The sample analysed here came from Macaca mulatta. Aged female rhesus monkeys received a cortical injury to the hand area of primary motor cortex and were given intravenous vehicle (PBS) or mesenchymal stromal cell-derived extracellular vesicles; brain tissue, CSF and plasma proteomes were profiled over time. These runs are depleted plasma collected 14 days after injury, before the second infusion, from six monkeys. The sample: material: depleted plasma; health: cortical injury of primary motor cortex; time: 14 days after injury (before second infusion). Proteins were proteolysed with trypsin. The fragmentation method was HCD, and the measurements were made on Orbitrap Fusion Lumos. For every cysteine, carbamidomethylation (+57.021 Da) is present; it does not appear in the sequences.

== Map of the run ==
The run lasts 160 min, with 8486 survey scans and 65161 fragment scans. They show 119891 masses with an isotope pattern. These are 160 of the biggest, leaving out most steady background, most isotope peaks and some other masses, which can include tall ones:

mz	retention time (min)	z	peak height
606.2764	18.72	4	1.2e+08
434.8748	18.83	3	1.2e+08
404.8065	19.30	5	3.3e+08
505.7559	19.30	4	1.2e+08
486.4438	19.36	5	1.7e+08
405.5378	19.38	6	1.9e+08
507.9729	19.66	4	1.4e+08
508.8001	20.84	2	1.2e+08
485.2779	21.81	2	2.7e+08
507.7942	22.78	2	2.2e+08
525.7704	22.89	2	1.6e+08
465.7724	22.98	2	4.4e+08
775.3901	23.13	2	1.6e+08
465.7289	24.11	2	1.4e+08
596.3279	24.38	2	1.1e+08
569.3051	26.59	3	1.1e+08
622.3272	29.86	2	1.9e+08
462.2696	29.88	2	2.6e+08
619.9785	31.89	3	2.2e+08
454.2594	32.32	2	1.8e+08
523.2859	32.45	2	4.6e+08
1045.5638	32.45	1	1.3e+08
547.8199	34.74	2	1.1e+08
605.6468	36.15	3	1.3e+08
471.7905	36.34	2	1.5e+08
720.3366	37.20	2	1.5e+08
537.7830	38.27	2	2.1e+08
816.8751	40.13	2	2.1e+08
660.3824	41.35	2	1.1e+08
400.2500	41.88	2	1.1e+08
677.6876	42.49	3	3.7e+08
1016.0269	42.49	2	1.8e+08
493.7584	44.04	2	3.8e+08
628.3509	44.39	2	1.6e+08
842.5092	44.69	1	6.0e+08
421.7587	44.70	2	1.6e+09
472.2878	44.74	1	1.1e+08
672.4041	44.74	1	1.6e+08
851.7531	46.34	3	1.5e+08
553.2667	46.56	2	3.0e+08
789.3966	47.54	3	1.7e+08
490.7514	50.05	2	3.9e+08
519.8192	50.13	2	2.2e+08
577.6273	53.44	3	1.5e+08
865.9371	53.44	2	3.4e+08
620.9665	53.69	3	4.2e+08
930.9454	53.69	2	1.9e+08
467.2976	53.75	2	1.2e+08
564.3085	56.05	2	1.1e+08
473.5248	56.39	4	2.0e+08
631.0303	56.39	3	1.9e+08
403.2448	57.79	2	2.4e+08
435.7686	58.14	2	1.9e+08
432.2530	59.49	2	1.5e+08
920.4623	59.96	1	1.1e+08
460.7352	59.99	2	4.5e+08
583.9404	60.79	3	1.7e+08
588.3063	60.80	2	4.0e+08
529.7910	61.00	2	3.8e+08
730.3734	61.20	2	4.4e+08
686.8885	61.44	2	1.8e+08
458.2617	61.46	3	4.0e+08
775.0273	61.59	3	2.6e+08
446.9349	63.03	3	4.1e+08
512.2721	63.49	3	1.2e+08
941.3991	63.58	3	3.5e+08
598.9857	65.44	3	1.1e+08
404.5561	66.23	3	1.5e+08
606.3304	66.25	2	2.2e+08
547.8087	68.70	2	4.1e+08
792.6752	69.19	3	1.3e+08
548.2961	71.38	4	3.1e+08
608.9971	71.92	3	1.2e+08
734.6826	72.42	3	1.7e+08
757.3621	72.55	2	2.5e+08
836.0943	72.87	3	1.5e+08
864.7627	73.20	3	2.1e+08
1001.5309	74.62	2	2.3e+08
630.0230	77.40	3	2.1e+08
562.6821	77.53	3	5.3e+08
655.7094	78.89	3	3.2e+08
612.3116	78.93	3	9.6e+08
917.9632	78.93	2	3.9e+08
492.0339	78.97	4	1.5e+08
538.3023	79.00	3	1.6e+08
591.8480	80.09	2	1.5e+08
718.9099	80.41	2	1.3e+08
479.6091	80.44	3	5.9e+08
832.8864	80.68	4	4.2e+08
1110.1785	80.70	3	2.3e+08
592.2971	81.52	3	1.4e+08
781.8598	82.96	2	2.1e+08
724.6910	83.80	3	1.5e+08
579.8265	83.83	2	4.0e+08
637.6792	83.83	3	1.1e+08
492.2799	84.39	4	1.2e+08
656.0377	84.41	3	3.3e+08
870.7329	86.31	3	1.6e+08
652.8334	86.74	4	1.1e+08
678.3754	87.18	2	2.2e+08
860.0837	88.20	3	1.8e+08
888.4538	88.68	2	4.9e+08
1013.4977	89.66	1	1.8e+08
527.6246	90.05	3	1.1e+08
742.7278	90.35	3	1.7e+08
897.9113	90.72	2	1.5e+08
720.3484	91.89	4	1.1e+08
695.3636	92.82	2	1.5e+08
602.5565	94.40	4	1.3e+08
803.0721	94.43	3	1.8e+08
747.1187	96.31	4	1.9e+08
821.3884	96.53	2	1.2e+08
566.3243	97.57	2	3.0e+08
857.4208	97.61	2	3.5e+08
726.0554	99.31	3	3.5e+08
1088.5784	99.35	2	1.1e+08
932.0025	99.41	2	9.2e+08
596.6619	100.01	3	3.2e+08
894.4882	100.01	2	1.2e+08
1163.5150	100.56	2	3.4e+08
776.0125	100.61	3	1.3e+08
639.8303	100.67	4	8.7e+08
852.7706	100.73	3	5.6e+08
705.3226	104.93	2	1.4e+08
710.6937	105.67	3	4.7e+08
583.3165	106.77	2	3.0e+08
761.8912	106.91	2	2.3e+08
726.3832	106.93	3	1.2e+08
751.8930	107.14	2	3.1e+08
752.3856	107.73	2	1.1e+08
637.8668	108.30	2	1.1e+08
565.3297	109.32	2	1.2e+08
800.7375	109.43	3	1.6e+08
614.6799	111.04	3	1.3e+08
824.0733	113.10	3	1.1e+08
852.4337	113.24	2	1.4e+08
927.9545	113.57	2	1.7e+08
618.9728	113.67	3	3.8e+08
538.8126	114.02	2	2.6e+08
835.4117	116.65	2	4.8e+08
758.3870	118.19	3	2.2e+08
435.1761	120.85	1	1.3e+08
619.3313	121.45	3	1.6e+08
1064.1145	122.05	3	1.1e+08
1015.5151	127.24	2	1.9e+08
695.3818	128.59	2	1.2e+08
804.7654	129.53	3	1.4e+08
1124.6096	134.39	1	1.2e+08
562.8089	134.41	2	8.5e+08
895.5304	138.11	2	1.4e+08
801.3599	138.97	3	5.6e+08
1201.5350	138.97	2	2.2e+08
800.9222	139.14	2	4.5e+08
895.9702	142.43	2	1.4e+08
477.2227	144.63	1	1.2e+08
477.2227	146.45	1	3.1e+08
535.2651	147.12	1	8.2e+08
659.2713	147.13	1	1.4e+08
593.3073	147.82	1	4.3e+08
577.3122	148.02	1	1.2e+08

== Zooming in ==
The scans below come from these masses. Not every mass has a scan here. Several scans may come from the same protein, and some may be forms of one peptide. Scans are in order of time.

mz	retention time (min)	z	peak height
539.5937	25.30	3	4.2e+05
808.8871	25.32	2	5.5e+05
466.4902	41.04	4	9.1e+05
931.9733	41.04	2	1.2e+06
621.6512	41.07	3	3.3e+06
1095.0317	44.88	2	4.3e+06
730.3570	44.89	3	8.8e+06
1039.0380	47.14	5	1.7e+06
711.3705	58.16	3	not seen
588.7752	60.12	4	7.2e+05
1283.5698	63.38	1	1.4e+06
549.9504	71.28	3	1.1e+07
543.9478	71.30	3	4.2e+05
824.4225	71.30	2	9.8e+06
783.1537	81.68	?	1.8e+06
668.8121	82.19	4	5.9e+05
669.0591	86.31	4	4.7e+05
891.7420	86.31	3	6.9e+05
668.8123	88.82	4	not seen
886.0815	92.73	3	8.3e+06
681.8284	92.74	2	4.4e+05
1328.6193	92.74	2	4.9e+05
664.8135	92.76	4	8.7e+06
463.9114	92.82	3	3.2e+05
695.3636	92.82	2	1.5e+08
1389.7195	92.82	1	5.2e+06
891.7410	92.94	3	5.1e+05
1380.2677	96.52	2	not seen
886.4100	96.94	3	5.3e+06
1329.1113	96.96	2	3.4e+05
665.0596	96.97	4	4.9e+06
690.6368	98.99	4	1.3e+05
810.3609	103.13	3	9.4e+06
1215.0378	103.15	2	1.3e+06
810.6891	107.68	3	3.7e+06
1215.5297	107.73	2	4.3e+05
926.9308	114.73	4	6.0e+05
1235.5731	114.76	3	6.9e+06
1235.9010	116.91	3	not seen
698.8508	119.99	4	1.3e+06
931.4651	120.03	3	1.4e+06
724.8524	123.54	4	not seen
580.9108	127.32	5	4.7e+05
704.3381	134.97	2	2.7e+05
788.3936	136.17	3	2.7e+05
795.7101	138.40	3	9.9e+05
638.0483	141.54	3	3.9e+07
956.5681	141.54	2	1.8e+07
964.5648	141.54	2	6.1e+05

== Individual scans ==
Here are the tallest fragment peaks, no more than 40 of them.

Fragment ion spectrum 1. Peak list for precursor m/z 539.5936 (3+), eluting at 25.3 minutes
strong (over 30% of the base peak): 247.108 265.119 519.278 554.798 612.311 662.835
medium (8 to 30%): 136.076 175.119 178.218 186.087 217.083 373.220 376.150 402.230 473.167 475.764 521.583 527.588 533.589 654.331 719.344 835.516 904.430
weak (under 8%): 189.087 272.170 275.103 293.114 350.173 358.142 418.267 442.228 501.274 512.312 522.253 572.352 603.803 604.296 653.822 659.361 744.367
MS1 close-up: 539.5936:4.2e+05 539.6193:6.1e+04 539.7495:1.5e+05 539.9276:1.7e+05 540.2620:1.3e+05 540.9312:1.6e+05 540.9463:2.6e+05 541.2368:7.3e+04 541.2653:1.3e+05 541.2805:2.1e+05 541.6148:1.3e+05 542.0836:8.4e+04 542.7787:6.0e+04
Best candidate: EYTDASFTNRKER - 0.99
Protein: Ceruloplasmin (CP, A0A1D5QT32)
What each peak is:
175.119 y1
402.230 y6^2
475.764 y7^2
519.278 y8^2
554.798 y9^2
612.311 y10^2
662.835 y11^2
442.228 y11^3
744.367 y12^2
293.114 b2
603.803 y10-NH3^2
275.103 b2-H2O
376.150 b3-H2O
265.119 a2
533.589 precursor-H2O^3
189.087 int. TD-CO
217.083 int. TD
136.076 imm. Y

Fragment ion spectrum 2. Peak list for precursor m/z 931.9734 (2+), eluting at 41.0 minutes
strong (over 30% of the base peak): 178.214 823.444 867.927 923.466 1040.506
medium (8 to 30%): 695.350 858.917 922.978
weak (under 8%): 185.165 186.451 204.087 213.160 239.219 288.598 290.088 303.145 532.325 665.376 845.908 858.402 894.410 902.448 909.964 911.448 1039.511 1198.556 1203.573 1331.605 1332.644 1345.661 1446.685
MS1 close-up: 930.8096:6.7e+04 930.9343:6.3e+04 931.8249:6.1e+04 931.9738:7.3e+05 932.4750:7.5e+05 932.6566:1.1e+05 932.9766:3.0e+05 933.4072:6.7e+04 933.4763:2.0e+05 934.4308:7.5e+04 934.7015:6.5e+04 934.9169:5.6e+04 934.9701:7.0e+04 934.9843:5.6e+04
Best candidate: LVYREYTDASFTNRK - 0.99
Protein: Ceruloplasmin (CP, A0A1D5QT32)
What each peak is:
665.376 y5
823.444 y7
1039.511 y9
1331.605 y11
213.160 b2
532.325 b4
1040.506 b8
1198.556 b10
1345.661 b11
1446.685 b12
858.917 b14^2
185.165 a2
922.978 precursor-H2O^2
923.466 precursor-NH3^2

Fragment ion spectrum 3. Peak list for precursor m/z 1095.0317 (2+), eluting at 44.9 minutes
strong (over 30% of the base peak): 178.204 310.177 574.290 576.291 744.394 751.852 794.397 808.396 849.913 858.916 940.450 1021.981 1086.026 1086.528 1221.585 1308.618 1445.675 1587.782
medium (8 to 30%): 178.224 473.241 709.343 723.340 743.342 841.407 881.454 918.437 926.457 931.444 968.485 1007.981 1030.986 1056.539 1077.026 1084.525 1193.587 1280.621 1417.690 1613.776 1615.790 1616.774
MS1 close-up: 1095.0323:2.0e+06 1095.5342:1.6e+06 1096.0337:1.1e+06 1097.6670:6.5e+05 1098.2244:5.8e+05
Best candidate: NFASRPYTFHSHGITYYK - 0.99
Protein: Ceruloplasmin (CP, A0A1D5QT32)
What each peak is:
310.177 y2
473.241 y3
574.290 y4
744.394 y6
881.454 y7
968.485 y8
1613.776 y13
576.291 b5
1084.525 b9
1221.585 b10
1308.618 b11
1445.675 b12
723.340 b12^2
751.852 b13^2
1615.790 b14
808.396 b14^2
858.916 b15^2
940.450 b16^2
1021.981 b17^2
743.342 b13-NH3^2
849.913 b15-H2O^2
931.444 b16-H2O^2
1193.587 a10
1280.621 a11
1587.782 a14
1086.026 precursor-H2O^2
1086.528 precursor-NH3^2

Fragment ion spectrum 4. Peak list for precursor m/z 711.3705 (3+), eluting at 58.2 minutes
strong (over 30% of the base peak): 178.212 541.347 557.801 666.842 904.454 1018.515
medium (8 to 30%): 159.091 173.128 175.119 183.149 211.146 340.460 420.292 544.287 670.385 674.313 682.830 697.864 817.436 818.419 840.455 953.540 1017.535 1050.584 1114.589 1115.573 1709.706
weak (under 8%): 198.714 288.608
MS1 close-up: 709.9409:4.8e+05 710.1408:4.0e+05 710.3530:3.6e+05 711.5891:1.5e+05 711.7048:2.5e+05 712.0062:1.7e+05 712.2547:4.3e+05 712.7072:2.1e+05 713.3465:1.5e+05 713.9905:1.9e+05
Best candidate: VTFHNKGAYPLSM[+15.9949]EPIGVR - 0.90
Protein: Ceruloplasmin (CP, A0A1D5QT32)
What each peak is:
175.119 y1
541.347 y5
670.385 y6
817.436 y7
904.454 y8
1017.535 y9
1114.589 y10
557.801 y10^2
1018.515 b9
1115.573 b10
840.455 y8-CH4SO
953.540 y9-CH4SO
173.128 a2
183.149 int. PL-CO
211.146 int. PL

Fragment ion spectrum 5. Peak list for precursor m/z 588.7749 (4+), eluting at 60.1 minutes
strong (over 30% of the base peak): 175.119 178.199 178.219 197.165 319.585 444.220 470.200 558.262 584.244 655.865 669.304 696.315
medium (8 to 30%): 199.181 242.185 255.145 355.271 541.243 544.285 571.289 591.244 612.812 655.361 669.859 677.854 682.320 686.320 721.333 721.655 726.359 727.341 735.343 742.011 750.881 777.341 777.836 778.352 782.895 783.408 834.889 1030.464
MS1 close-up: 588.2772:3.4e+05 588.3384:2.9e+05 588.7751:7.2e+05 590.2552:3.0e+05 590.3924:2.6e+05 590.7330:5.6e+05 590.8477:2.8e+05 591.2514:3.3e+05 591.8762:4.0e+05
Best candidate: KLISVDTEHSNIYLQNGPDR and an iron(III) ion in place of three protons (+52.911 Da), position not fixed by the fragments - 0.40; else something else - 0.60
Protein: Ceruloplasmin (CP, A0A1D5QT32), if the peptide is right
What each peak is:
175.119 y1
444.220 y4
558.262 y5
686.320 y6
242.185 b2
355.271 b3
470.200 b8^2
777.341 b13^2
541.243 y5-NH3
777.836 b13^2 M+1

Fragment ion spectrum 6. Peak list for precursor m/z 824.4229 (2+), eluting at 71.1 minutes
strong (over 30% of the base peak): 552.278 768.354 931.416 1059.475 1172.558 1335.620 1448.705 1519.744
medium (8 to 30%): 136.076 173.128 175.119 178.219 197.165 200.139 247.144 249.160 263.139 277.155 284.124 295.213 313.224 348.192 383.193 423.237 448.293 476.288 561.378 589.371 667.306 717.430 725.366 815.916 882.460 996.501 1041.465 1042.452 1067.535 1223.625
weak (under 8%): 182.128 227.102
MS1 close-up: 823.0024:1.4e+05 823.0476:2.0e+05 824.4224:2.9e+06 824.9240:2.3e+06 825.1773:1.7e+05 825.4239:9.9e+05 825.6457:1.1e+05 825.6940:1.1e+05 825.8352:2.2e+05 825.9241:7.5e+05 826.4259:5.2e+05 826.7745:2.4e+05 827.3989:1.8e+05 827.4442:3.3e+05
Best candidate: KALYLQYTDETFR - 0.99
Protein: Ceruloplasmin (CP, A0A1D5QT32)
What each peak is:
175.119 y1
423.237 y3
552.278 y4
667.306 y5
768.354 y6
931.416 y7
1059.475 y8
1172.558 y9
1335.620 y10
1448.705 y11
1519.744 y12
200.139 b2
313.224 b3
476.288 b4
589.371 b5
717.430 b6
1041.465 y8-H2O
1042.452 y8-NH3
182.128 b2-H2O
295.213 b3-H2O
448.293 a4
561.378 a5
815.916 precursor-NH3^2
249.160 int. LY-CO
277.155 int. LY
348.192 int. ALY
136.076 imm. Y

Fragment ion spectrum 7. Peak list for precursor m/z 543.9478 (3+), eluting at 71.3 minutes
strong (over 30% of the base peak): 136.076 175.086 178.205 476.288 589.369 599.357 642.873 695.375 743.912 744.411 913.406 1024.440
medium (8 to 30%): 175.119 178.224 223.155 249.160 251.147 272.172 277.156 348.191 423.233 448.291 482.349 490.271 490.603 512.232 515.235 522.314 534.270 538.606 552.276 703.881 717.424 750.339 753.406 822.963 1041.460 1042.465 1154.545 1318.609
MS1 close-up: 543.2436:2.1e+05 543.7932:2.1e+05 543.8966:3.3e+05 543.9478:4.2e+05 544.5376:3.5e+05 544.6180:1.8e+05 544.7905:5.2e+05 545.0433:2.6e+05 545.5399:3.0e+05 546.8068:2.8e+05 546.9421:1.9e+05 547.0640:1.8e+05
Relative to scan 6, the neutral mass is about 18.01 Da lighter. The peaks in common include that scan's b4, b5, b6, y1, y3 and y4. Shifted by that mass: scan 6's y6 to 750.339, y7 to 913.406, y8 to 1041.460, y9 to 1154.545.
Best candidate: KALYLQYTD[-18.0106]ETFR - 0.50; else KALYLQYT[-18.0106]DETFR - 0.35
Protein: Ceruloplasmin (CP, A0A1D5QT32)
What each peak is (best match):
175.119 y1
423.233 y3
552.276 y4
750.339 y6
913.406 y7
1041.460 y8
1154.545 y9
476.288 b4
589.369 b5
717.424 b6
534.270 y4-H2O
1024.440 y8-NH3
512.232 y8-H2O^2
448.291 a4
249.160 int. LY-CO
277.156 int. LY
348.191 int. ALY
136.076 imm. Y
1042.465 y8 M+1

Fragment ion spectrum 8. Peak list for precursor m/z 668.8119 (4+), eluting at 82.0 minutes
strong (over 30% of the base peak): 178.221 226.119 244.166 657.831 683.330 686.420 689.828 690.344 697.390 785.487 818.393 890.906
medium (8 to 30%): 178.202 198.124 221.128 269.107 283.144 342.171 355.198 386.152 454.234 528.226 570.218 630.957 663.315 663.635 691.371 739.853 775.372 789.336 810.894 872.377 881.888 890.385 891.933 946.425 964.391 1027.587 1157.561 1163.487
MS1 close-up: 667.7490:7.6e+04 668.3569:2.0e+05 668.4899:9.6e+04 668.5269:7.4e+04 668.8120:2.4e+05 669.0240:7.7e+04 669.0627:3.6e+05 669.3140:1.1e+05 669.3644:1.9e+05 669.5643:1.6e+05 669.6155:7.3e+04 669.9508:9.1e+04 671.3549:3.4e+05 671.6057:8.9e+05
Best candidate: MHSVNGYTFGSLPGLSM[+15.9949]CAEDRVK - 0.60; else something else - 0.40
Protein: Ceruloplasmin (CP, A0A1D5QT32), if the peptide is right
What each peak is:
689.828 y12^2
818.393 y15^2
891.933 y16^2
269.107 b2
789.336 b7
890.385 b8
657.831 y12-CH4SO^2
872.377 b8-H2O
1163.487 b11-H2O
355.198 int. GSLP

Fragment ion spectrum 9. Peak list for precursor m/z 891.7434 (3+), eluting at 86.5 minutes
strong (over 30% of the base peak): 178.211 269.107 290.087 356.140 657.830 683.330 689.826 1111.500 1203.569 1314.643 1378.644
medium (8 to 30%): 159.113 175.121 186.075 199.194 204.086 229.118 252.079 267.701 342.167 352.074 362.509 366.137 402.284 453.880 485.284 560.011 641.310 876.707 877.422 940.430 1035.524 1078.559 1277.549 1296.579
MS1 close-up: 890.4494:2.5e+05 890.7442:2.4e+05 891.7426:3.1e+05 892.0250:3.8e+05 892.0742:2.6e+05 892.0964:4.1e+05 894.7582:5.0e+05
Best candidate: MHSVN[+0.9840]GYTFGSLPGLSM[+15.9949]CAEDRVK - 0.85; else something else - 0.15
Protein: Ceruloplasmin (CP, A0A1D5QT32)
What each peak is:
402.284 y3
877.422 y7
1111.500 y9
641.310 y11^2
1378.644 y12
689.826 y12^2
269.107 b2
356.140 b3
1314.643 y12-CH4SO
657.830 y12-CH4SO^2
1277.549 b12-H2O

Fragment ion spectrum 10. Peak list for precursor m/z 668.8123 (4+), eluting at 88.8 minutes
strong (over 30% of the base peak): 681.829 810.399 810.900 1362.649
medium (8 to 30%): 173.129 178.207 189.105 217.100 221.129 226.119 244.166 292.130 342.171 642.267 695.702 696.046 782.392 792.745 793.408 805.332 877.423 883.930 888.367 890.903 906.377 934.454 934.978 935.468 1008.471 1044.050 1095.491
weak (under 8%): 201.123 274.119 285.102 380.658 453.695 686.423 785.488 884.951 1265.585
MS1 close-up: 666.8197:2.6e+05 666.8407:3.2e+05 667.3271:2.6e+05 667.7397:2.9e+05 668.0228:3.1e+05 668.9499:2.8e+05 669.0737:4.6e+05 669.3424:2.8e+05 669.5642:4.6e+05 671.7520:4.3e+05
Best candidate: M[+15.9949]HSVNGYTFGSLPGLSMCAEDRVK - 0.90
Protein: Ceruloplasmin (CP, A0A1D5QT32)
What each peak is:
877.423 y7
1008.471 y8
1095.491 y9
1265.585 y11
1362.649 y12
681.829 y12^2
810.399 y15^2
883.930 y16^2
934.454 y17^2
285.102 b2
642.267 b6
805.332 b7
906.377 b8
453.695 b8^2
888.367 b8-H2O
173.129 int. SL-CO
201.123 int. SL
274.119 int. FGS-H2O
292.130 int. FGS
810.900 y15^2 M+1

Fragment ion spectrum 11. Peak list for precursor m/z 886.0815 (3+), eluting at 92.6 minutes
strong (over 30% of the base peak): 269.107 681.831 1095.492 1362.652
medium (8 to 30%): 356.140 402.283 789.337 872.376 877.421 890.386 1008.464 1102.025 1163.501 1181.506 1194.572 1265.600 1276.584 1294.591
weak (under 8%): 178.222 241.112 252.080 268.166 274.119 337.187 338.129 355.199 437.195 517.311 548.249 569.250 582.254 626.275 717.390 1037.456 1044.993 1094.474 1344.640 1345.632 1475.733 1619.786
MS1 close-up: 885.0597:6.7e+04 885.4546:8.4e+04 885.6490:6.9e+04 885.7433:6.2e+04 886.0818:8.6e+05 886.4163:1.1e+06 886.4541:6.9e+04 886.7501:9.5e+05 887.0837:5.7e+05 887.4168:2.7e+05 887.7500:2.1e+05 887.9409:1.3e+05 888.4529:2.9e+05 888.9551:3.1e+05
Against scan 10, this peptide measures about 16.00 Da lighter. The peaks in common include that scan's y7, y8, y9, y11, y12 and y12^2. Shifted by that mass: that scan's b2 to 269.107, b6 to 626.275, b7 to 789.337, b8 to 890.386.
Best candidate: MHSVNGYTFGSLPGLSMCAEDRVK - 0.99
Protein: Ceruloplasmin (CP, A0A1D5QT32)
What each peak is:
402.283 y3
517.311 y4
717.390 y6
877.421 y7
1008.464 y8
1095.492 y9
548.249 y9^2
1265.600 y11
1362.652 y12
681.831 y12^2
1475.733 y13
1619.786 y15
1194.572 y22^2
269.107 b2
356.140 b3
569.250 b5
626.275 b6
789.337 b7
890.386 b8
1037.456 b9
1094.474 b10
1181.506 b11
1294.591 b12
1344.640 y12-H2O
1345.632 y12-NH3
338.129 b3-H2O
437.195 b4-H2O
872.376 b8-H2O
1163.501 b11-H2O
582.254 b11-H2O^2
1276.584 b12-H2O
241.112 a2
268.166 int. LPG
355.199 int. GSLP

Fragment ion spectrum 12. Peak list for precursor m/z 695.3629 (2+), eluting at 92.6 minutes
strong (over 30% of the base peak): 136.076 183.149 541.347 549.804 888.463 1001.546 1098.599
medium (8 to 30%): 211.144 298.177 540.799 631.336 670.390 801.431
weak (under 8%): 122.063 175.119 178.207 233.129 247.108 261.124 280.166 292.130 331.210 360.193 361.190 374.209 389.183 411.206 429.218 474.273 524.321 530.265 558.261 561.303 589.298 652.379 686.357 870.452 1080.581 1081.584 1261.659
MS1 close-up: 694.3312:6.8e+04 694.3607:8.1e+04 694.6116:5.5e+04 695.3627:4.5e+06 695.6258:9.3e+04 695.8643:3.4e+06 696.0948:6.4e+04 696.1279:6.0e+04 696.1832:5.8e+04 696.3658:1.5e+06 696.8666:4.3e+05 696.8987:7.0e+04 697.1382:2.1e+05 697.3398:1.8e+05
Compared with scan 4, this peptide measures about 742.38 Da lighter. Shared peaks include that scan's y1, y5 and y6.
Best candidate: GAYPLSMEPIGVR - 0.99
Protein: Ceruloplasmin (CP, A0A1D5QT32)
What each peak is:
175.119 y1
331.210 y3
541.347 y5
670.390 y6
801.431 y7
888.463 y8
1001.546 y9
1098.599 y10
549.804 y10^2
1261.659 y11
631.336 y11^2
292.130 b3
389.183 b4
589.298 b6
524.321 y5-NH3
652.379 y6-H2O
870.452 y8-H2O
1080.581 y10-H2O
540.799 y10-H2O^2
361.190 a4
561.303 a6
686.357 precursor-H2O^2
183.149 int. PL-CO
211.144 int. PL
233.129 int. YP-CO
261.124 int. YP
280.166 int. PLS-H2O
298.177 int. PLS
374.209 int. YPL
429.218 int. PLSM
558.261 int. PLSME
136.076 imm. Y

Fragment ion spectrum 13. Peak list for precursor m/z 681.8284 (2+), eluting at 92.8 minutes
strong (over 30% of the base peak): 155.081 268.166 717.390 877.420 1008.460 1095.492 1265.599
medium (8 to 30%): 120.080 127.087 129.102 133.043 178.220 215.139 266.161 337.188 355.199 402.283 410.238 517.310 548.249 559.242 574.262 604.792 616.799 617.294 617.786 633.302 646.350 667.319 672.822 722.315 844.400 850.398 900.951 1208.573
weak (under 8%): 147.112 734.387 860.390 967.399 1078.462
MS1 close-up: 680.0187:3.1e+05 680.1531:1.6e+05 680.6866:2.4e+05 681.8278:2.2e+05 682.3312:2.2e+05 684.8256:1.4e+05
Compared with scan 11, this peptide measures about 1293.58 Da lighter. The two peak together, so the shorter may have broken off the longer in the ion source. Recurring here: scan 11's y3, y4, y6, y7, y8, y9, y9^2 and y11.
Best candidate: PGLSMCAEDRVK - 0.99
Protein: Ceruloplasmin (CP, A0A1D5QT32)
What each peak is:
147.112 y1
402.283 y3
517.310 y4
646.350 y5
717.390 y6
877.420 y7
1008.460 y8
1095.492 y9
548.249 y9^2
1208.573 y10
604.792 y10^2
1265.599 y11
633.302 y11^2
155.081 b2
268.166 b3
355.199 b4
559.242 b10^2
129.102 y1-H2O
860.390 y7-NH3
1078.462 y9-NH3
337.188 b4-H2O
127.087 a2
672.822 precursor-H2O^2
133.043 imm. C(cam)

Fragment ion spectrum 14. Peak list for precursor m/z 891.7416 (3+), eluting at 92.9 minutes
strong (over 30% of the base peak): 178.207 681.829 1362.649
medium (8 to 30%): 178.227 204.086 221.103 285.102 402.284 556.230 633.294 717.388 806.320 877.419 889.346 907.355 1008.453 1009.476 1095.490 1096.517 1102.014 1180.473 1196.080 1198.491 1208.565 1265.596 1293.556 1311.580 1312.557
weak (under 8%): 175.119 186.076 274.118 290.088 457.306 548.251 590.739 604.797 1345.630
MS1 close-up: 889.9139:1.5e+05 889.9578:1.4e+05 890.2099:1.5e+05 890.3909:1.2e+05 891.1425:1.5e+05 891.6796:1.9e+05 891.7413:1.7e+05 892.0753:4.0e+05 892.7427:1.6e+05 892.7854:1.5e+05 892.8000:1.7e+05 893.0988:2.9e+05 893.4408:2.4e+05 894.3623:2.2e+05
Relative to scan 10, this peptide measures about 0.98 Da heavier. The peaks in common include that scan's b2, y7, y8, y9, y11, y12 and y12^2. Moved by the same mass: that scan's b7 to 806.320, b8 to 907.355.
Best candidate: M[+15.9949]HSVN[+0.9840]GYTFGSLPGLSMCAEDRVK - 0.80; else MH[+15.9949]SVN[+0.9840]GYTFGSLPGLSMCAEDRVK - 0.15
Protein: Ceruloplasmin (CP, A0A1D5QT32)
What each peak is (best match):
402.284 y3
717.388 y6
877.419 y7
1008.453 y8
1095.490 y9
548.251 y9^2
1208.565 y10
604.797 y10^2
1265.596 y11
633.294 y11^2
1362.649 y12
681.829 y12^2
1102.014 y20^2
285.102 b2
806.320 b7
907.355 b8
556.230 b10^2
1198.491 b11
1311.580 b12
1345.630 y12-NH3
221.103 b2-CH4SO
889.346 b8-H2O
1180.473 b11-H2O
590.739 b11-H2O^2
1293.556 b12-H2O

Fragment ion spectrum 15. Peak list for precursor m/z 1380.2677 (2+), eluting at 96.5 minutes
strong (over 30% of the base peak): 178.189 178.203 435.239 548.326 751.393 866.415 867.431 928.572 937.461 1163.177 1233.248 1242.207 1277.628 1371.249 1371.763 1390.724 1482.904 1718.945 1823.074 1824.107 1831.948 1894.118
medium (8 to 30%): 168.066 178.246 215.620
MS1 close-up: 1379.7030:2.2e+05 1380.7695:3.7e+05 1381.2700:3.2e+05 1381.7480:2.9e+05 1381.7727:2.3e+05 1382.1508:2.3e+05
Best candidate: IYHSHIDAPKDIASGLIGPLIICKK - 0.90
Protein: Ceruloplasmin (CP, A0A1D5QT32)
What each peak is:
435.239 y3
548.326 y4
928.572 y8
1482.904 y14
1823.074 y17
1894.118 y18
1242.207 y23^2
751.393 b6
866.415 b7
937.461 b8
1277.628 b11
1390.724 b12
1831.948 b17
1371.249 precursor-H2O^2
1371.763 precursor-NH3^2

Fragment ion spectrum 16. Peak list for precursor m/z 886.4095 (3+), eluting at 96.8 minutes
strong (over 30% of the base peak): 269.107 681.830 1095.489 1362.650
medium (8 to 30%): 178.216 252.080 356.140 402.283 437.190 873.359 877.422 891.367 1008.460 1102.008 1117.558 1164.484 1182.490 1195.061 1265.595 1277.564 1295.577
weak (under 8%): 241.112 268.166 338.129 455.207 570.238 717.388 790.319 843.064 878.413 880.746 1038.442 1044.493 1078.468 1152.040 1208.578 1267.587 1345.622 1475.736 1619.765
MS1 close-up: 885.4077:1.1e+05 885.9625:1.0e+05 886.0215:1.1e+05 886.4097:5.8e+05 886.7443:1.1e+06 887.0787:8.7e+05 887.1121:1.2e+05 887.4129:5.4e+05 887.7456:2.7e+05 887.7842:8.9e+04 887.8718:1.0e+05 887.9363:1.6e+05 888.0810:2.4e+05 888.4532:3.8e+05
Relative to scan 11, this peptide measures about 0.98 Da heavier. The peaks in common include that scan's y6, y7, y8, y9, y11, y12, y12^2 and y13. Shifted by that mass: that scan's b5 to 570.238, b7 to 790.319, b8 to 891.367, b9 to 1038.442, b11 to 1182.490.
Best candidate: MHSVN[+0.9840]GYTFGSLPGLSMCAEDRVK - 0.99
Protein: Ceruloplasmin (CP, A0A1D5QT32)
What each peak is:
402.283 y3
717.388 y6
877.422 y7
1008.460 y8
1095.489 y9
1208.578 y10
1265.595 y11
1362.650 y12
681.830 y12^2
1475.736 y13
1044.493 y19^2
1102.008 y20^2
1195.061 y22^2
269.107 b2
356.140 b3
455.207 b4
570.238 b5
790.319 b7
891.367 b8
1038.442 b9
1182.490 b11
1295.577 b12
1078.468 y9-NH3
1345.622 y12-NH3
338.129 b3-H2O
873.359 b8-H2O
1164.484 b11-H2O
1277.564 b12-H2O
241.112 a2
268.166 int. LPG

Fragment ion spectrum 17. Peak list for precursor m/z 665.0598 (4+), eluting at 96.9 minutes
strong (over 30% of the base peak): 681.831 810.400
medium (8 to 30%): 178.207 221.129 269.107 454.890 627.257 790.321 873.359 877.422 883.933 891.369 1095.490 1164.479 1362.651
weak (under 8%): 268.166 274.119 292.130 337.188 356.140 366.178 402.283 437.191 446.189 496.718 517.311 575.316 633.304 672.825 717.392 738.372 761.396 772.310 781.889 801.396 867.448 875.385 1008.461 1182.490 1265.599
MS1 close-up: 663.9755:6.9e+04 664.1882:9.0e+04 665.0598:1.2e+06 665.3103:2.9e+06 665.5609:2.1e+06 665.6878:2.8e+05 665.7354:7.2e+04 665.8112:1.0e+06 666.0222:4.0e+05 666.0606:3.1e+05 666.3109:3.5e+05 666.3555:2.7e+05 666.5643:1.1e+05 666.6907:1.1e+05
The same neutral mass as scan 16, at another charge and at about the same time. Shared peaks include that scan's y3, y6, y7, y8, y9, y11, y12 and y12^2.
Best candidate: MHSVN[+0.9840]GYTFGSLPGLSMCAEDRVK - 0.95
Protein: Ceruloplasmin (CP, A0A1D5QT32)
What each peak is:
402.283 y3
517.311 y4
717.392 y6
877.422 y7
1008.461 y8
1095.490 y9
1265.599 y11
633.304 y11^2
1362.651 y12
681.831 y12^2
454.890 y12^3
738.372 y13^2
781.889 y14^2
810.400 y15^2
883.933 y16^2
269.107 b2
356.140 b3
627.257 b6
790.321 b7
891.369 b8
446.189 b8^2
1182.490 b11
672.825 y12-H2O^2
801.396 y15-H2O^2
772.310 b7-H2O
873.359 b8-H2O
1164.479 b11-H2O
268.166 int. LPG
274.119 int. FGS-H2O
292.130 int. FGS

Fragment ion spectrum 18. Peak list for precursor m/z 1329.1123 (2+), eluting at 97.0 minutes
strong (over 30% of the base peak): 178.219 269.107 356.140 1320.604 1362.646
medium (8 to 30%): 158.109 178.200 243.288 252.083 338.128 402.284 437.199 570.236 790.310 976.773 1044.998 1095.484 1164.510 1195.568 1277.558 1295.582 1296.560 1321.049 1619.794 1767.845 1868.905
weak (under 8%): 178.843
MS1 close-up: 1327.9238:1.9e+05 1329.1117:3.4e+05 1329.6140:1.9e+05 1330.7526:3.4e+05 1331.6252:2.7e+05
Same neutral mass as scan 17, at another charge and at about the same time. Recurring here: that scan's b2, b3, y3, y9 and y12.
Best candidate: MHSVN[+0.9840]GYTFGSLPGLSMCAEDRVK - 0.75; else something else - 0.25
Protein: Ceruloplasmin (CP, A0A1D5QT32), if the peptide is right
What each peak is:
402.284 y3
1095.484 y9
1362.646 y12
1619.794 y15
269.107 b2
356.140 b3
570.236 b5
1295.582 b12
338.128 b3-H2O
437.199 b4-H2O
1277.558 b12-H2O
1320.604 precursor-NH3^2

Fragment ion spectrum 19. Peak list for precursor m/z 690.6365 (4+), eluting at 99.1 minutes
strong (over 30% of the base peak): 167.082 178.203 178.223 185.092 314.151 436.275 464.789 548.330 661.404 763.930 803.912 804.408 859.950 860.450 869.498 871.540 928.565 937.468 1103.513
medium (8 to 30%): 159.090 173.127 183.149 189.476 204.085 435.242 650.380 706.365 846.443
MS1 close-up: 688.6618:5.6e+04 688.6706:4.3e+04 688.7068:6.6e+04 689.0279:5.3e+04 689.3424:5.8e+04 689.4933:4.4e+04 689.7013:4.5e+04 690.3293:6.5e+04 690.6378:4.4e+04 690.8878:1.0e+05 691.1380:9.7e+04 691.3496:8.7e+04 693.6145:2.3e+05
The same neutral mass as scan 15, at another charge, but 3 min later. Recurring here: scan 15's b8, y3, y4 and y8.
Best candidate: IYHSHIDAPKDIASGLIGPLIICKK - 0.90
Protein: Ceruloplasmin (CP, A0A1D5QT32)
What each peak is:
435.242 y3
548.330 y4
661.404 y5
871.540 y7
436.275 y7^2
928.565 y8
464.789 y8^2
937.468 b8
859.950 b16^2

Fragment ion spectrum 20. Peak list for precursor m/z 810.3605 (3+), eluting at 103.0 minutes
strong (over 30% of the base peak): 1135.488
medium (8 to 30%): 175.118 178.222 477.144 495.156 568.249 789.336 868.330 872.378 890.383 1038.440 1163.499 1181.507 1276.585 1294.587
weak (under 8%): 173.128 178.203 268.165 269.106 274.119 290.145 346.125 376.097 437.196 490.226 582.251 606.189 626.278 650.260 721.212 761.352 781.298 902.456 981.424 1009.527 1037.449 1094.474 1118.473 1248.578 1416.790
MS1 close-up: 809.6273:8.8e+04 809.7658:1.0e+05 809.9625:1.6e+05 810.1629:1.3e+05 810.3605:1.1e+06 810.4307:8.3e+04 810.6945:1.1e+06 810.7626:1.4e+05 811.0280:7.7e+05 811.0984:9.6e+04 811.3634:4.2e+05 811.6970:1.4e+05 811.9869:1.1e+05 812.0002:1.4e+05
Relative to scan 11, the neutral mass is about 227.16 Da lighter. Shared peaks include scan 11's b2, b6, b7, b8, b9, b10, b11 and b12. Moved by the same mass: scan 11's y3 to 175.118 (y1 here), y4 to 290.145 (y2 here), y6 to 490.226 (y4 here), y7 to 650.260 (y5 here), y8 to 781.298 (y6 here).
Best candidate: MHSVNGYTFGSLPGLSMCAEDR - 0.99
Protein: Ceruloplasmin (CP, A0A1D5QT32)
What each peak is:
175.118 y1
290.145 y2
490.226 y4
650.260 y5
781.298 y6
868.330 y7
981.424 y8
1038.440 y9
1135.488 y10
568.249 y10^2
1248.578 y11
269.106 b2
626.278 b6
789.336 b7
890.383 b8
1037.449 b9
1094.474 b10
1181.507 b11
1294.587 b12
1118.473 y10-NH3
761.352 y14-H2O^2
437.196 b4-H2O
872.378 b8-H2O
1163.499 b11-H2O
582.251 b11-H2O^2
1276.585 b12-H2O
268.165 int. LPG

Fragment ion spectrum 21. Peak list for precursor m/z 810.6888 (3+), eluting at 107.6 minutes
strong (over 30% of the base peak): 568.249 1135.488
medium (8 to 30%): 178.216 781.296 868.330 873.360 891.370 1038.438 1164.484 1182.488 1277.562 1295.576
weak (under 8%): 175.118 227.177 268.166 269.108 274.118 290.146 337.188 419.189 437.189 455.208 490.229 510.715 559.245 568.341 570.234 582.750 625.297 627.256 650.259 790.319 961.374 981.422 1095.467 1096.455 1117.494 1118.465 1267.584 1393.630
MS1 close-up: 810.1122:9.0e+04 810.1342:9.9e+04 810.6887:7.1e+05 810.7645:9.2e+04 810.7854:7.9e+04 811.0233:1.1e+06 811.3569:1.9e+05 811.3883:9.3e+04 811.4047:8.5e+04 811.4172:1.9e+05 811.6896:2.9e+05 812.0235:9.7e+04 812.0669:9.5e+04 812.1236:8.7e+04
Against scan 20, this peptide measures about 0.98 Da heavier. Recurring here: scan 20's y2, y4, y5, y6, y7, y8, y10 and y10^2. Shifted by that mass: scan 20's b6 to 627.256, b7 to 790.319, b8 to 891.370, b9 to 1038.438, b10 to 1095.467.
Best candidate: MHSVN[+0.9840]GYTFGSLPGLSMCAEDR - 0.99
Protein: Ceruloplasmin (CP, A0A1D5QT32)
What each peak is:
175.118 y1
290.146 y2
419.189 y3
490.229 y4
650.259 y5
781.296 y6
868.330 y7
981.422 y8
1135.488 y10
568.249 y10^2
269.108 b2
455.208 b4
570.234 b5
627.256 b6
790.319 b7
891.370 b8
1038.438 b9
1095.467 b10
1182.488 b11
1295.576 b12
1118.465 y10-NH3
559.245 y10-H2O^2
873.360 b8-H2O
510.715 b9-H2O^2
1164.484 b11-H2O
582.750 b11-H2O^2
1277.562 b12-H2O
1267.584 a12
268.166 int. LPG

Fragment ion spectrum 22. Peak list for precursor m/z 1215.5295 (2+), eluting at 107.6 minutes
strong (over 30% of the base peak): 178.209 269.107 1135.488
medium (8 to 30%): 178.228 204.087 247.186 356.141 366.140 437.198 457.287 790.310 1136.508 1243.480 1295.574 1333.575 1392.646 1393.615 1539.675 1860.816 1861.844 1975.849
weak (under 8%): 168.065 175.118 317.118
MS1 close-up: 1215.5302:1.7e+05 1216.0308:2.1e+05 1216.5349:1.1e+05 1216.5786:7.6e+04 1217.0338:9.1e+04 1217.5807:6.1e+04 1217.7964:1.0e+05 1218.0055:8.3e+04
Same neutral mass as scan 21, in a different charge state and at about the same time. Recurring here: scan 21's b2, b7, b12, y1 and y10.
Best candidate: MHSVN[+0.9840]GYTFGSLPGLSMCAEDR - 0.90
Protein: Ceruloplasmin (CP, A0A1D5QT32)
What each peak is:
175.118 y1
1135.488 y10
1539.675 y14
1860.816 y17
1975.849 y18
269.107 b2
356.141 b3
790.310 b7
1295.574 b12
1392.646 b13
437.198 b4-H2O

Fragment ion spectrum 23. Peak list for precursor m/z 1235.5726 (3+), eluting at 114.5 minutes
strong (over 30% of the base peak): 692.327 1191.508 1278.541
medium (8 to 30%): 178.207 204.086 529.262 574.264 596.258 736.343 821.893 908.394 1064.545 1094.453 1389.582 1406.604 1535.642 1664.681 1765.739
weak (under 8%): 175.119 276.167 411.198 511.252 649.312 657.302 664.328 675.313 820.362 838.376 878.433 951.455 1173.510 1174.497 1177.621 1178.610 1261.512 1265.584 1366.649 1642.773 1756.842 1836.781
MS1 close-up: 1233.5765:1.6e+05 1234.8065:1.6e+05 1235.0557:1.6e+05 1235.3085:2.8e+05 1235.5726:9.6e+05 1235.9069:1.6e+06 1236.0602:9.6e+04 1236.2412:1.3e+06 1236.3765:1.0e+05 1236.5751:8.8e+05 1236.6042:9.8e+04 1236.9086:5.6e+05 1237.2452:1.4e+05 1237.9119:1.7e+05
Best candidate: ADDKVYPGQQYTYLLLATEEQSPGEGDSNCVTR - 0.99
Protein: Ceruloplasmin (CP, A0A1D5QT32)
What each peak is:
175.119 y1
276.167 y2
649.312 y5
736.343 y6
908.394 y8
1094.453 y10
1191.508 y11
596.258 y11^2
1278.541 y12
1406.604 y13
1535.642 y14
1664.681 y15
1765.739 y16
1836.781 y17
529.262 b5
692.327 b6
1265.584 b11
1642.773 b14
821.893 b14^2
878.433 b15^2
1261.512 y12-NH3
1389.582 y13-NH3
511.252 b5-H2O
675.313 b12-NH3^2
664.328 a6
411.198 int. PGQQ
574.264 int. PGQQY

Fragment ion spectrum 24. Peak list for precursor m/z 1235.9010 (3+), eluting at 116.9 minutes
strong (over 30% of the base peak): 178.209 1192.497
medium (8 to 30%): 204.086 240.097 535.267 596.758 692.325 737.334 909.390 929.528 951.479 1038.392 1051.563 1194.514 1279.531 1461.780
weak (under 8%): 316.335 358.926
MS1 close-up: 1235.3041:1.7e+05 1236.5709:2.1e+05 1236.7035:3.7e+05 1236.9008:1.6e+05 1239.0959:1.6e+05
Against scan 23, this peptide measures about 0.99 Da heavier. Shared peaks include scan 23's b6. Moved by the same mass, divided by the ion's charge: scan 23's y6 to 737.334, y8 to 909.390, y11 to 1192.497, y11^2 to 596.758, y12 to 1279.531.
Best candidate: ADDKVYPGQQYTYLLLATEEQSPGEGDSN[+0.9840]CVTR - 0.60; else something else - 0.40
Protein: Ceruloplasmin (CP, A0A1D5QT32), if the peptide is right
What each peak is:
535.267 y4
737.334 y6
909.390 y8
1192.497 y11
596.758 y11^2
1279.531 y12
692.325 b6

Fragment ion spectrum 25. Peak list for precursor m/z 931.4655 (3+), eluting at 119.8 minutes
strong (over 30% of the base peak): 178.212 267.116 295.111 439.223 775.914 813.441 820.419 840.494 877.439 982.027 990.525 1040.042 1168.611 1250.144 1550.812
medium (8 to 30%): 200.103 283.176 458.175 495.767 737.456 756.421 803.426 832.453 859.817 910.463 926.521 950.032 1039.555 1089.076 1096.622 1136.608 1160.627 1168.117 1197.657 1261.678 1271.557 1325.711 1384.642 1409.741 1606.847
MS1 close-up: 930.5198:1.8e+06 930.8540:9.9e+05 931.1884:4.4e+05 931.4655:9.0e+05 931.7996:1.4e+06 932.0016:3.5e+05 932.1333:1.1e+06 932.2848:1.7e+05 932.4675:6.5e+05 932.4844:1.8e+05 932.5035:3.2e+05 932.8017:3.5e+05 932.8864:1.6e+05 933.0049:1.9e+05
Best candidate: MYYSAVDPTKDIFTGLIGPM[+15.9949]KICR - 0.99
Protein: Ceruloplasmin (CP, A0A1D5QT32)
What each peak is:
820.419 y6
877.439 y7
439.223 y7^2
990.525 y8
495.767 y8^2
1160.627 y10
1261.678 y11
982.027 y17^2
1039.555 y18^2
1089.076 y19^2
1168.117 y21^2
295.111 b2
458.175 b3
1271.557 b11
1384.642 b12
756.421 y6-CH4SO
813.441 y7-CH4SO
926.521 y8-CH4SO
950.032 y17-CH4SO^2
267.116 a2
1168.611 y21^2 M+1

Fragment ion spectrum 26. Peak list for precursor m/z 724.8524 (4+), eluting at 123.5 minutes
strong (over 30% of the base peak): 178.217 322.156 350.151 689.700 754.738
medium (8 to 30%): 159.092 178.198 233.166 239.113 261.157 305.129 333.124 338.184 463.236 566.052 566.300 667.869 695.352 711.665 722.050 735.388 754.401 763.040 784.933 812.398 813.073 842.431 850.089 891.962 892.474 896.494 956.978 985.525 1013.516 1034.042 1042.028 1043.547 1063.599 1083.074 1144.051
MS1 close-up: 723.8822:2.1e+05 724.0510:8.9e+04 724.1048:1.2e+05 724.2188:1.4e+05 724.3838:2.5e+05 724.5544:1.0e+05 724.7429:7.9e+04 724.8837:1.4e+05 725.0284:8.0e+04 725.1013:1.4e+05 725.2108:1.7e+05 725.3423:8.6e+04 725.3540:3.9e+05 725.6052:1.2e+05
Best candidate: WYLFGM[+15.9949]GNEVDVHAAFFHGQVLTNK - 0.99
Protein: Ceruloplasmin (CP, A0A1D5QT32)
What each peak is:
261.157 y2
896.494 y8
1043.547 y9
735.388 y13^2
784.933 y14^2
842.431 y15^2
891.962 y16^2
1013.516 y18^2
1042.028 y19^2
1144.051 y21^2
763.040 y21^3
350.151 b2
463.236 b3
322.156 a2
159.092 imm. W

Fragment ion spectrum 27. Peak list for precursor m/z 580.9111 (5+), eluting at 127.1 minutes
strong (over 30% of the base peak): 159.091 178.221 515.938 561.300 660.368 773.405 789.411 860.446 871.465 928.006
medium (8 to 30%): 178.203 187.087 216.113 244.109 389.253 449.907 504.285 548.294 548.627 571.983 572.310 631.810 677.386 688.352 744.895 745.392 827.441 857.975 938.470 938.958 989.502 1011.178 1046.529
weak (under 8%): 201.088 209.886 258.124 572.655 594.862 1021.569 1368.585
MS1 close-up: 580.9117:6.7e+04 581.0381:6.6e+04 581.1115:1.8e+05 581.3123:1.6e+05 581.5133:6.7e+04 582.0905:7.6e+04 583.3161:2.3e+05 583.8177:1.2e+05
Best candidate: KERGPEEEHLGILGPVIWAEVGDTIR - 0.99
Protein: Ceruloplasmin (CP, A0A1D5QT32)
What each peak is:
389.253 y3
561.300 y5
660.368 y6
789.411 y7
860.446 y8
1046.529 y9
631.810 b11^2
688.352 b12^2
744.895 b13^2
773.405 b14^2
515.938 b14^3
548.294 b15^3
871.465 b16^2
928.006 b17^2
201.088 int. AE
258.124 int. WA
159.091 imm. W
548.627 b15^3 M+1
745.392 b13^2 M+1

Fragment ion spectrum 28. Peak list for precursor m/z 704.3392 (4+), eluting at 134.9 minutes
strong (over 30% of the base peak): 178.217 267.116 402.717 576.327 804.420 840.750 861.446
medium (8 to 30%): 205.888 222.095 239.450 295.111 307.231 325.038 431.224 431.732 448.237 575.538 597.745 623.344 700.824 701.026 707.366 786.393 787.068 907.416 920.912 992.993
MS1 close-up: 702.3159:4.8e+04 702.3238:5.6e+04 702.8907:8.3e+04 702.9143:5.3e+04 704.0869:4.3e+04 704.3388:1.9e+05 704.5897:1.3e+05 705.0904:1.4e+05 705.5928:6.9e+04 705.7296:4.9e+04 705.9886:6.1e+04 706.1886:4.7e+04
Best candidate: MYYSAVDPTKDIFTGLIGPMKICR with a calcium ion in place of two protons (+37.947 Da); the site is not settled - 0.40; else something else - 0.60
Protein: Ceruloplasmin (CP, A0A1D5QT32), if the peptide is right
What each peak is:
448.237 y3
576.327 y4
707.366 y5
804.420 y6
402.717 y6^2
861.446 y7
431.224 y7^2
623.344 y11^2
992.993 y17^2
786.393 y21^3
840.750 y22^3
295.111 b2
920.912 b16^2
267.116 a2

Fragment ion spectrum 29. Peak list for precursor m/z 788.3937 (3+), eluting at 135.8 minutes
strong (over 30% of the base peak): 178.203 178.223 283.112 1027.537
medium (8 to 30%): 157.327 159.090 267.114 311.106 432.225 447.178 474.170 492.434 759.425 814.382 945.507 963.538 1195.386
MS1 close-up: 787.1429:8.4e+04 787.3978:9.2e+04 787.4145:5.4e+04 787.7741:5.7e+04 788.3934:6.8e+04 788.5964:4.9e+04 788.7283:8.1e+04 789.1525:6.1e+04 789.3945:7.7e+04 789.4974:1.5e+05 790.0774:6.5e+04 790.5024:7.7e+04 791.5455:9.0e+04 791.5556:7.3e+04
Best candidate: M[+15.9949]YYSAVDPTKDIFTGLIGPMK - 0.90
Protein: Ceruloplasmin (CP, A0A1D5QT32)
What each peak is:
432.225 y4
963.538 y9
759.425 y14^2
945.507 y18^2
311.106 b2
474.170 b3
283.112 a2

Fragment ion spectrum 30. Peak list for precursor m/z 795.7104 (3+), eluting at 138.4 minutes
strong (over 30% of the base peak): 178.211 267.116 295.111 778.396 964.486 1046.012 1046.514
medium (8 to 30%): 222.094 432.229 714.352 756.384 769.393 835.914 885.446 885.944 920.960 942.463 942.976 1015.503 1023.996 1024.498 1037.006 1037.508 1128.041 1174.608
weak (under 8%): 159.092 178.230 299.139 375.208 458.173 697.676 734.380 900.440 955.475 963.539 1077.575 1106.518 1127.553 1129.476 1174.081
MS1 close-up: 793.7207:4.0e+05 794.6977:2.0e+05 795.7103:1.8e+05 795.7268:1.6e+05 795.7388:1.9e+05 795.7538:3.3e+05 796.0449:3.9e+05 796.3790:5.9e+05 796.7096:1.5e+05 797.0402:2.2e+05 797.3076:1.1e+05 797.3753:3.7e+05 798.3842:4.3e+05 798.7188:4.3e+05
Against scan 25, the neutral mass is about 407.27 Da lighter. Recurring here: that scan's b2 and b3. Shifted by that mass, divided by the ion's charge: that scan's y17^2 to 778.396 (y14^2 here), y18^2 to 835.914 (y15^2 here), y19^2 to 885.446 (y16^2 here), y21^2 to 964.486 (y18^2 here).
Best candidate: MYYSAVDPTKDIFTGLIGPMK plus a calcium ion in place of two protons (+37.947 Da), site not determined - 0.90
Protein: Ceruloplasmin (CP, A0A1D5QT32)
What each peak is:
375.208 y3
432.229 y4
963.539 y9
778.396 y14^2
835.914 y15^2
885.446 y16^2
920.960 y17^2
964.486 y18^2
1046.012 y19^2
697.676 y19^3
1127.553 y20^2
295.111 b2
458.173 b3
769.393 y14-H2O^2
955.475 y18-H2O^2
1037.006 y19-H2O^2
1037.508 y19-NH3^2
267.116 a2
885.944 y16^2 M+1
1046.514 y19^2 M+1

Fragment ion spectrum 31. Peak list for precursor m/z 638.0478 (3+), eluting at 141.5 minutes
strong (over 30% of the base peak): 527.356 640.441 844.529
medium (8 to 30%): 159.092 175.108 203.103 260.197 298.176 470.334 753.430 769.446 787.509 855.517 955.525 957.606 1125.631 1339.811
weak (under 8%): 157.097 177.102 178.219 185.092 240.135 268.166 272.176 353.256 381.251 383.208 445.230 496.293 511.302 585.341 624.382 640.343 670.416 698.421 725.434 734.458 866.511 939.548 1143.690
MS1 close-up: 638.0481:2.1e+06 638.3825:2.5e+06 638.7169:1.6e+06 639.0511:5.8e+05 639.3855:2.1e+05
Best candidate: TTIEKPVWLGFLGPIIK - 0.99
Protein: Ceruloplasmin (CP, A0A1D5QT32)
What each peak is:
260.197 y2
470.334 y4
527.356 y5
640.441 y6
787.509 y7
844.529 y8
957.606 y9
1143.690 y10
1339.811 y12
670.416 y12^2
734.458 y13^2
855.517 y15^2
203.103 b2
445.230 b4
769.446 b7
955.525 b8
1125.631 b10
185.092 b2-H2O
298.176 b3-H2O
175.108 a2
268.166 int. LGP
381.251 int. LGPI
383.208 int. PVW
496.293 int. PVWL
511.302 int. KPVW
159.092 imm. W

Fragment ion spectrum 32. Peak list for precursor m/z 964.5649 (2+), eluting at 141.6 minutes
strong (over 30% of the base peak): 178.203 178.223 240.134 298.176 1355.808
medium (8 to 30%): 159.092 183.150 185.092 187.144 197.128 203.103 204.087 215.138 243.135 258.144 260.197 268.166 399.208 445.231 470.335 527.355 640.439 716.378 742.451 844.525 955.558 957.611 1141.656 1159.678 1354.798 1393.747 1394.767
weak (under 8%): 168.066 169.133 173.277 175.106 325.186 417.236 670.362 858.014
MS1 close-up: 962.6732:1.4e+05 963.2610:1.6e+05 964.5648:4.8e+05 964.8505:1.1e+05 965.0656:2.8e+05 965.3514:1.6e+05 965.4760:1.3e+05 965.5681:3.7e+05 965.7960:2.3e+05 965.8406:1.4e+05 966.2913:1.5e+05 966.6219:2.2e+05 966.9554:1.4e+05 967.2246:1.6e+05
Against scan 31, this peptide measures about 15.99 Da heavier. The peaks in common include that scan's b2, b4, y2, y4, y5, y6, y8 and y9. Shifted by that mass, divided by the ion's charge: scan 31's y10 to 1159.678, y12 to 1355.808, y13^2 to 742.451.
Best candidate: TTIEKPVW[+15.9949]LGFLGPIIK - 0.75; else something else - 0.25
Protein: Ceruloplasmin (CP, A0A1D5QT32), if the peptide is right
What each peak is:
260.197 y2
470.335 y4
527.355 y5
640.439 y6
844.525 y8
957.611 y9
1159.678 y10
1355.808 y12
742.451 y13^2
203.103 b2
445.231 b4
185.092 b2-H2O
298.176 b3-H2O
175.106 a2
417.236 a4
955.558 precursor-H2O^2
169.133 int. PV-CO
187.144 int. TI-CO
197.128 int. PV
215.138 int. TI
240.134 int. EK-H2O
243.135 int. IE
258.144 int. EK
268.166 int. LGP
716.378 int. PVW[+15.9949]LGF
159.092 imm. W

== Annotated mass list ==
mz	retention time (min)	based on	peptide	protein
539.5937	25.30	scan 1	EYTDASFTNRKER	Ceruloplasmin (A0A1D5QT32)
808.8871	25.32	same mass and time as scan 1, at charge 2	EYTDASFTNRKER	Ceruloplasmin (A0A1D5QT32)
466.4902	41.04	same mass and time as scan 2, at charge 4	LVYREYTDASFTNRK	Ceruloplasmin (A0A1D5QT32)
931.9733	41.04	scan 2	LVYREYTDASFTNRK	Ceruloplasmin (A0A1D5QT32)
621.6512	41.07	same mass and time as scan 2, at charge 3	LVYREYTDASFTNRK	Ceruloplasmin (A0A1D5QT32)
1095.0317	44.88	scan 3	NFASRPYTFHSHGITYYK	Ceruloplasmin (A0A1D5QT32)
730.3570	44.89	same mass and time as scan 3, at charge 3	NFASRPYTFHSHGITYYK	Ceruloplasmin (A0A1D5QT32)
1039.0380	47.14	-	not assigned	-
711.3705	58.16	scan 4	VTFHNKGAYPLSM[+15.9949]EPIGVR	Ceruloplasmin (A0A1D5QT32)
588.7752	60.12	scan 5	KLISVDTEHSNIYLQNGPDR with an iron(III) ion in place of three protons (+52.911 Da); the site is not settled (only a guess)	Ceruloplasmin (A0A1D5QT32), if the peptide is right
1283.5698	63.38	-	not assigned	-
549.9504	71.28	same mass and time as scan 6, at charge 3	KALYLQYTDETFR	Ceruloplasmin (A0A1D5QT32)
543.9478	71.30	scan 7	KALYLQYTD[-18.0106]ETFR (site uncertain)	Ceruloplasmin (A0A1D5QT32)
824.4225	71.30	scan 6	KALYLQYTDETFR	Ceruloplasmin (A0A1D5QT32)
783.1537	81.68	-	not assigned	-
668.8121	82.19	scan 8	MHSVNGYTFGSLPGLSM[+15.9949]CAEDRVK (uncertain)	Ceruloplasmin (A0A1D5QT32), if the peptide is right
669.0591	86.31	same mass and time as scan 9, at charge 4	MHSVN[+0.9840]GYTFGSLPGLSM[+15.9949]CAEDRVK	Ceruloplasmin (A0A1D5QT32)
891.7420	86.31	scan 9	MHSVN[+0.9840]GYTFGSLPGLSM[+15.9949]CAEDRVK	Ceruloplasmin (A0A1D5QT32)
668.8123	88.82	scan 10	M[+15.9949]HSVNGYTFGSLPGLSMCAEDRVK	Ceruloplasmin (A0A1D5QT32)
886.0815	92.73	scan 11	MHSVNGYTFGSLPGLSMCAEDRVK	Ceruloplasmin (A0A1D5QT32)
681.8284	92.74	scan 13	PGLSMCAEDRVK	Ceruloplasmin (A0A1D5QT32)
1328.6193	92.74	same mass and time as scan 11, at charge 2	MHSVNGYTFGSLPGLSMCAEDRVK	Ceruloplasmin (A0A1D5QT32)
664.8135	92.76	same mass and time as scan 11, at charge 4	MHSVNGYTFGSLPGLSMCAEDRVK	Ceruloplasmin (A0A1D5QT32)
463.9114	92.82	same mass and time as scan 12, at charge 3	GAYPLSMEPIGVR	Ceruloplasmin (A0A1D5QT32)
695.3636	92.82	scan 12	GAYPLSMEPIGVR	Ceruloplasmin (A0A1D5QT32)
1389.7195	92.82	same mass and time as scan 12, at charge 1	GAYPLSMEPIGVR	Ceruloplasmin (A0A1D5QT32)
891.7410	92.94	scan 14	M[+15.9949]HSVN[+0.9840]GYTFGSLPGLSMCAEDRVK (site uncertain)	Ceruloplasmin (A0A1D5QT32)
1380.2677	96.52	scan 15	IYHSHIDAPKDIASGLIGPLIICKK	Ceruloplasmin (A0A1D5QT32)
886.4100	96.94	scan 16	MHSVN[+0.9840]GYTFGSLPGLSMCAEDRVK	Ceruloplasmin (A0A1D5QT32)
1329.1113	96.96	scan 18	MHSVN[+0.9840]GYTFGSLPGLSMCAEDRVK (uncertain)	Ceruloplasmin (A0A1D5QT32), if the peptide is right
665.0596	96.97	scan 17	MHSVN[+0.9840]GYTFGSLPGLSMCAEDRVK	Ceruloplasmin (A0A1D5QT32)
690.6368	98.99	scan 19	IYHSHIDAPKDIASGLIGPLIICKK	Ceruloplasmin (A0A1D5QT32)
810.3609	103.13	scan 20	MHSVNGYTFGSLPGLSMCAEDR	Ceruloplasmin (A0A1D5QT32)
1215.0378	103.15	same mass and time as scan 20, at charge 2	MHSVNGYTFGSLPGLSMCAEDR	Ceruloplasmin (A0A1D5QT32)
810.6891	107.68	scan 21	MHSVN[+0.9840]GYTFGSLPGLSMCAEDR	Ceruloplasmin (A0A1D5QT32)
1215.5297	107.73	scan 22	MHSVN[+0.9840]GYTFGSLPGLSMCAEDR	Ceruloplasmin (A0A1D5QT32)
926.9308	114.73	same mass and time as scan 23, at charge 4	ADDKVYPGQQYTYLLLATEEQSPGEGDSNCVTR	Ceruloplasmin (A0A1D5QT32)
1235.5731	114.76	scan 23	ADDKVYPGQQYTYLLLATEEQSPGEGDSNCVTR	Ceruloplasmin (A0A1D5QT32)
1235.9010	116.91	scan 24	ADDKVYPGQQYTYLLLATEEQSPGEGDSN[+0.9840]CVTR (uncertain)	Ceruloplasmin (A0A1D5QT32), if the peptide is right
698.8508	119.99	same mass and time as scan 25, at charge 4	MYYSAVDPTKDIFTGLIGPM[+15.9949]KICR	Ceruloplasmin (A0A1D5QT32)
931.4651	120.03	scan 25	MYYSAVDPTKDIFTGLIGPM[+15.9949]KICR	Ceruloplasmin (A0A1D5QT32)
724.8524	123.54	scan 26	WYLFGM[+15.9949]GNEVDVHAAFFHGQVLTNK	Ceruloplasmin (A0A1D5QT32)
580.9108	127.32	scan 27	KERGPEEEHLGILGPVIWAEVGDTIR	Ceruloplasmin (A0A1D5QT32)
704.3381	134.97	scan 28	MYYSAVDPTKDIFTGLIGPMKICR and a calcium ion in place of two protons (+37.947 Da), position not fixed by the fragments (only a guess)	Ceruloplasmin (A0A1D5QT32), if the peptide is right
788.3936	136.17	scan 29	M[+15.9949]YYSAVDPTKDIFTGLIGPMK	Ceruloplasmin (A0A1D5QT32)
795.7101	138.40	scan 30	MYYSAVDPTKDIFTGLIGPMK + a calcium ion in place of two protons (+37.947 Da) (site open)	Ceruloplasmin (A0A1D5QT32)
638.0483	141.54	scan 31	TTIEKPVWLGFLGPIIK	Ceruloplasmin (A0A1D5QT32)
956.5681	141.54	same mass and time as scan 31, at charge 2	TTIEKPVWLGFLGPIIK	Ceruloplasmin (A0A1D5QT32)
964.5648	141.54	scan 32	TTIEKPVW[+15.9949]LGFLGPIIK (uncertain)	Ceruloplasmin (A0A1D5QT32), if the peptide is right

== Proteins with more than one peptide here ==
- Scans 1, 2, 3, 4, 6, 7, 9, 10, 11, 12, 13, 14, 15, 16, 17, 19, 20, 21, 22, 23, 25, 26, 27, 29, 30 and 31: 16 peptides of Ceruloplasmin (CP, A0A1D5QT32). These scans cover residues 69-98, 111-128, 145-202, 259-307, 423-481 and 538-561 of its 1065 residues. Scans 5, 8, 18, 24, 28 and 32 may belong here too.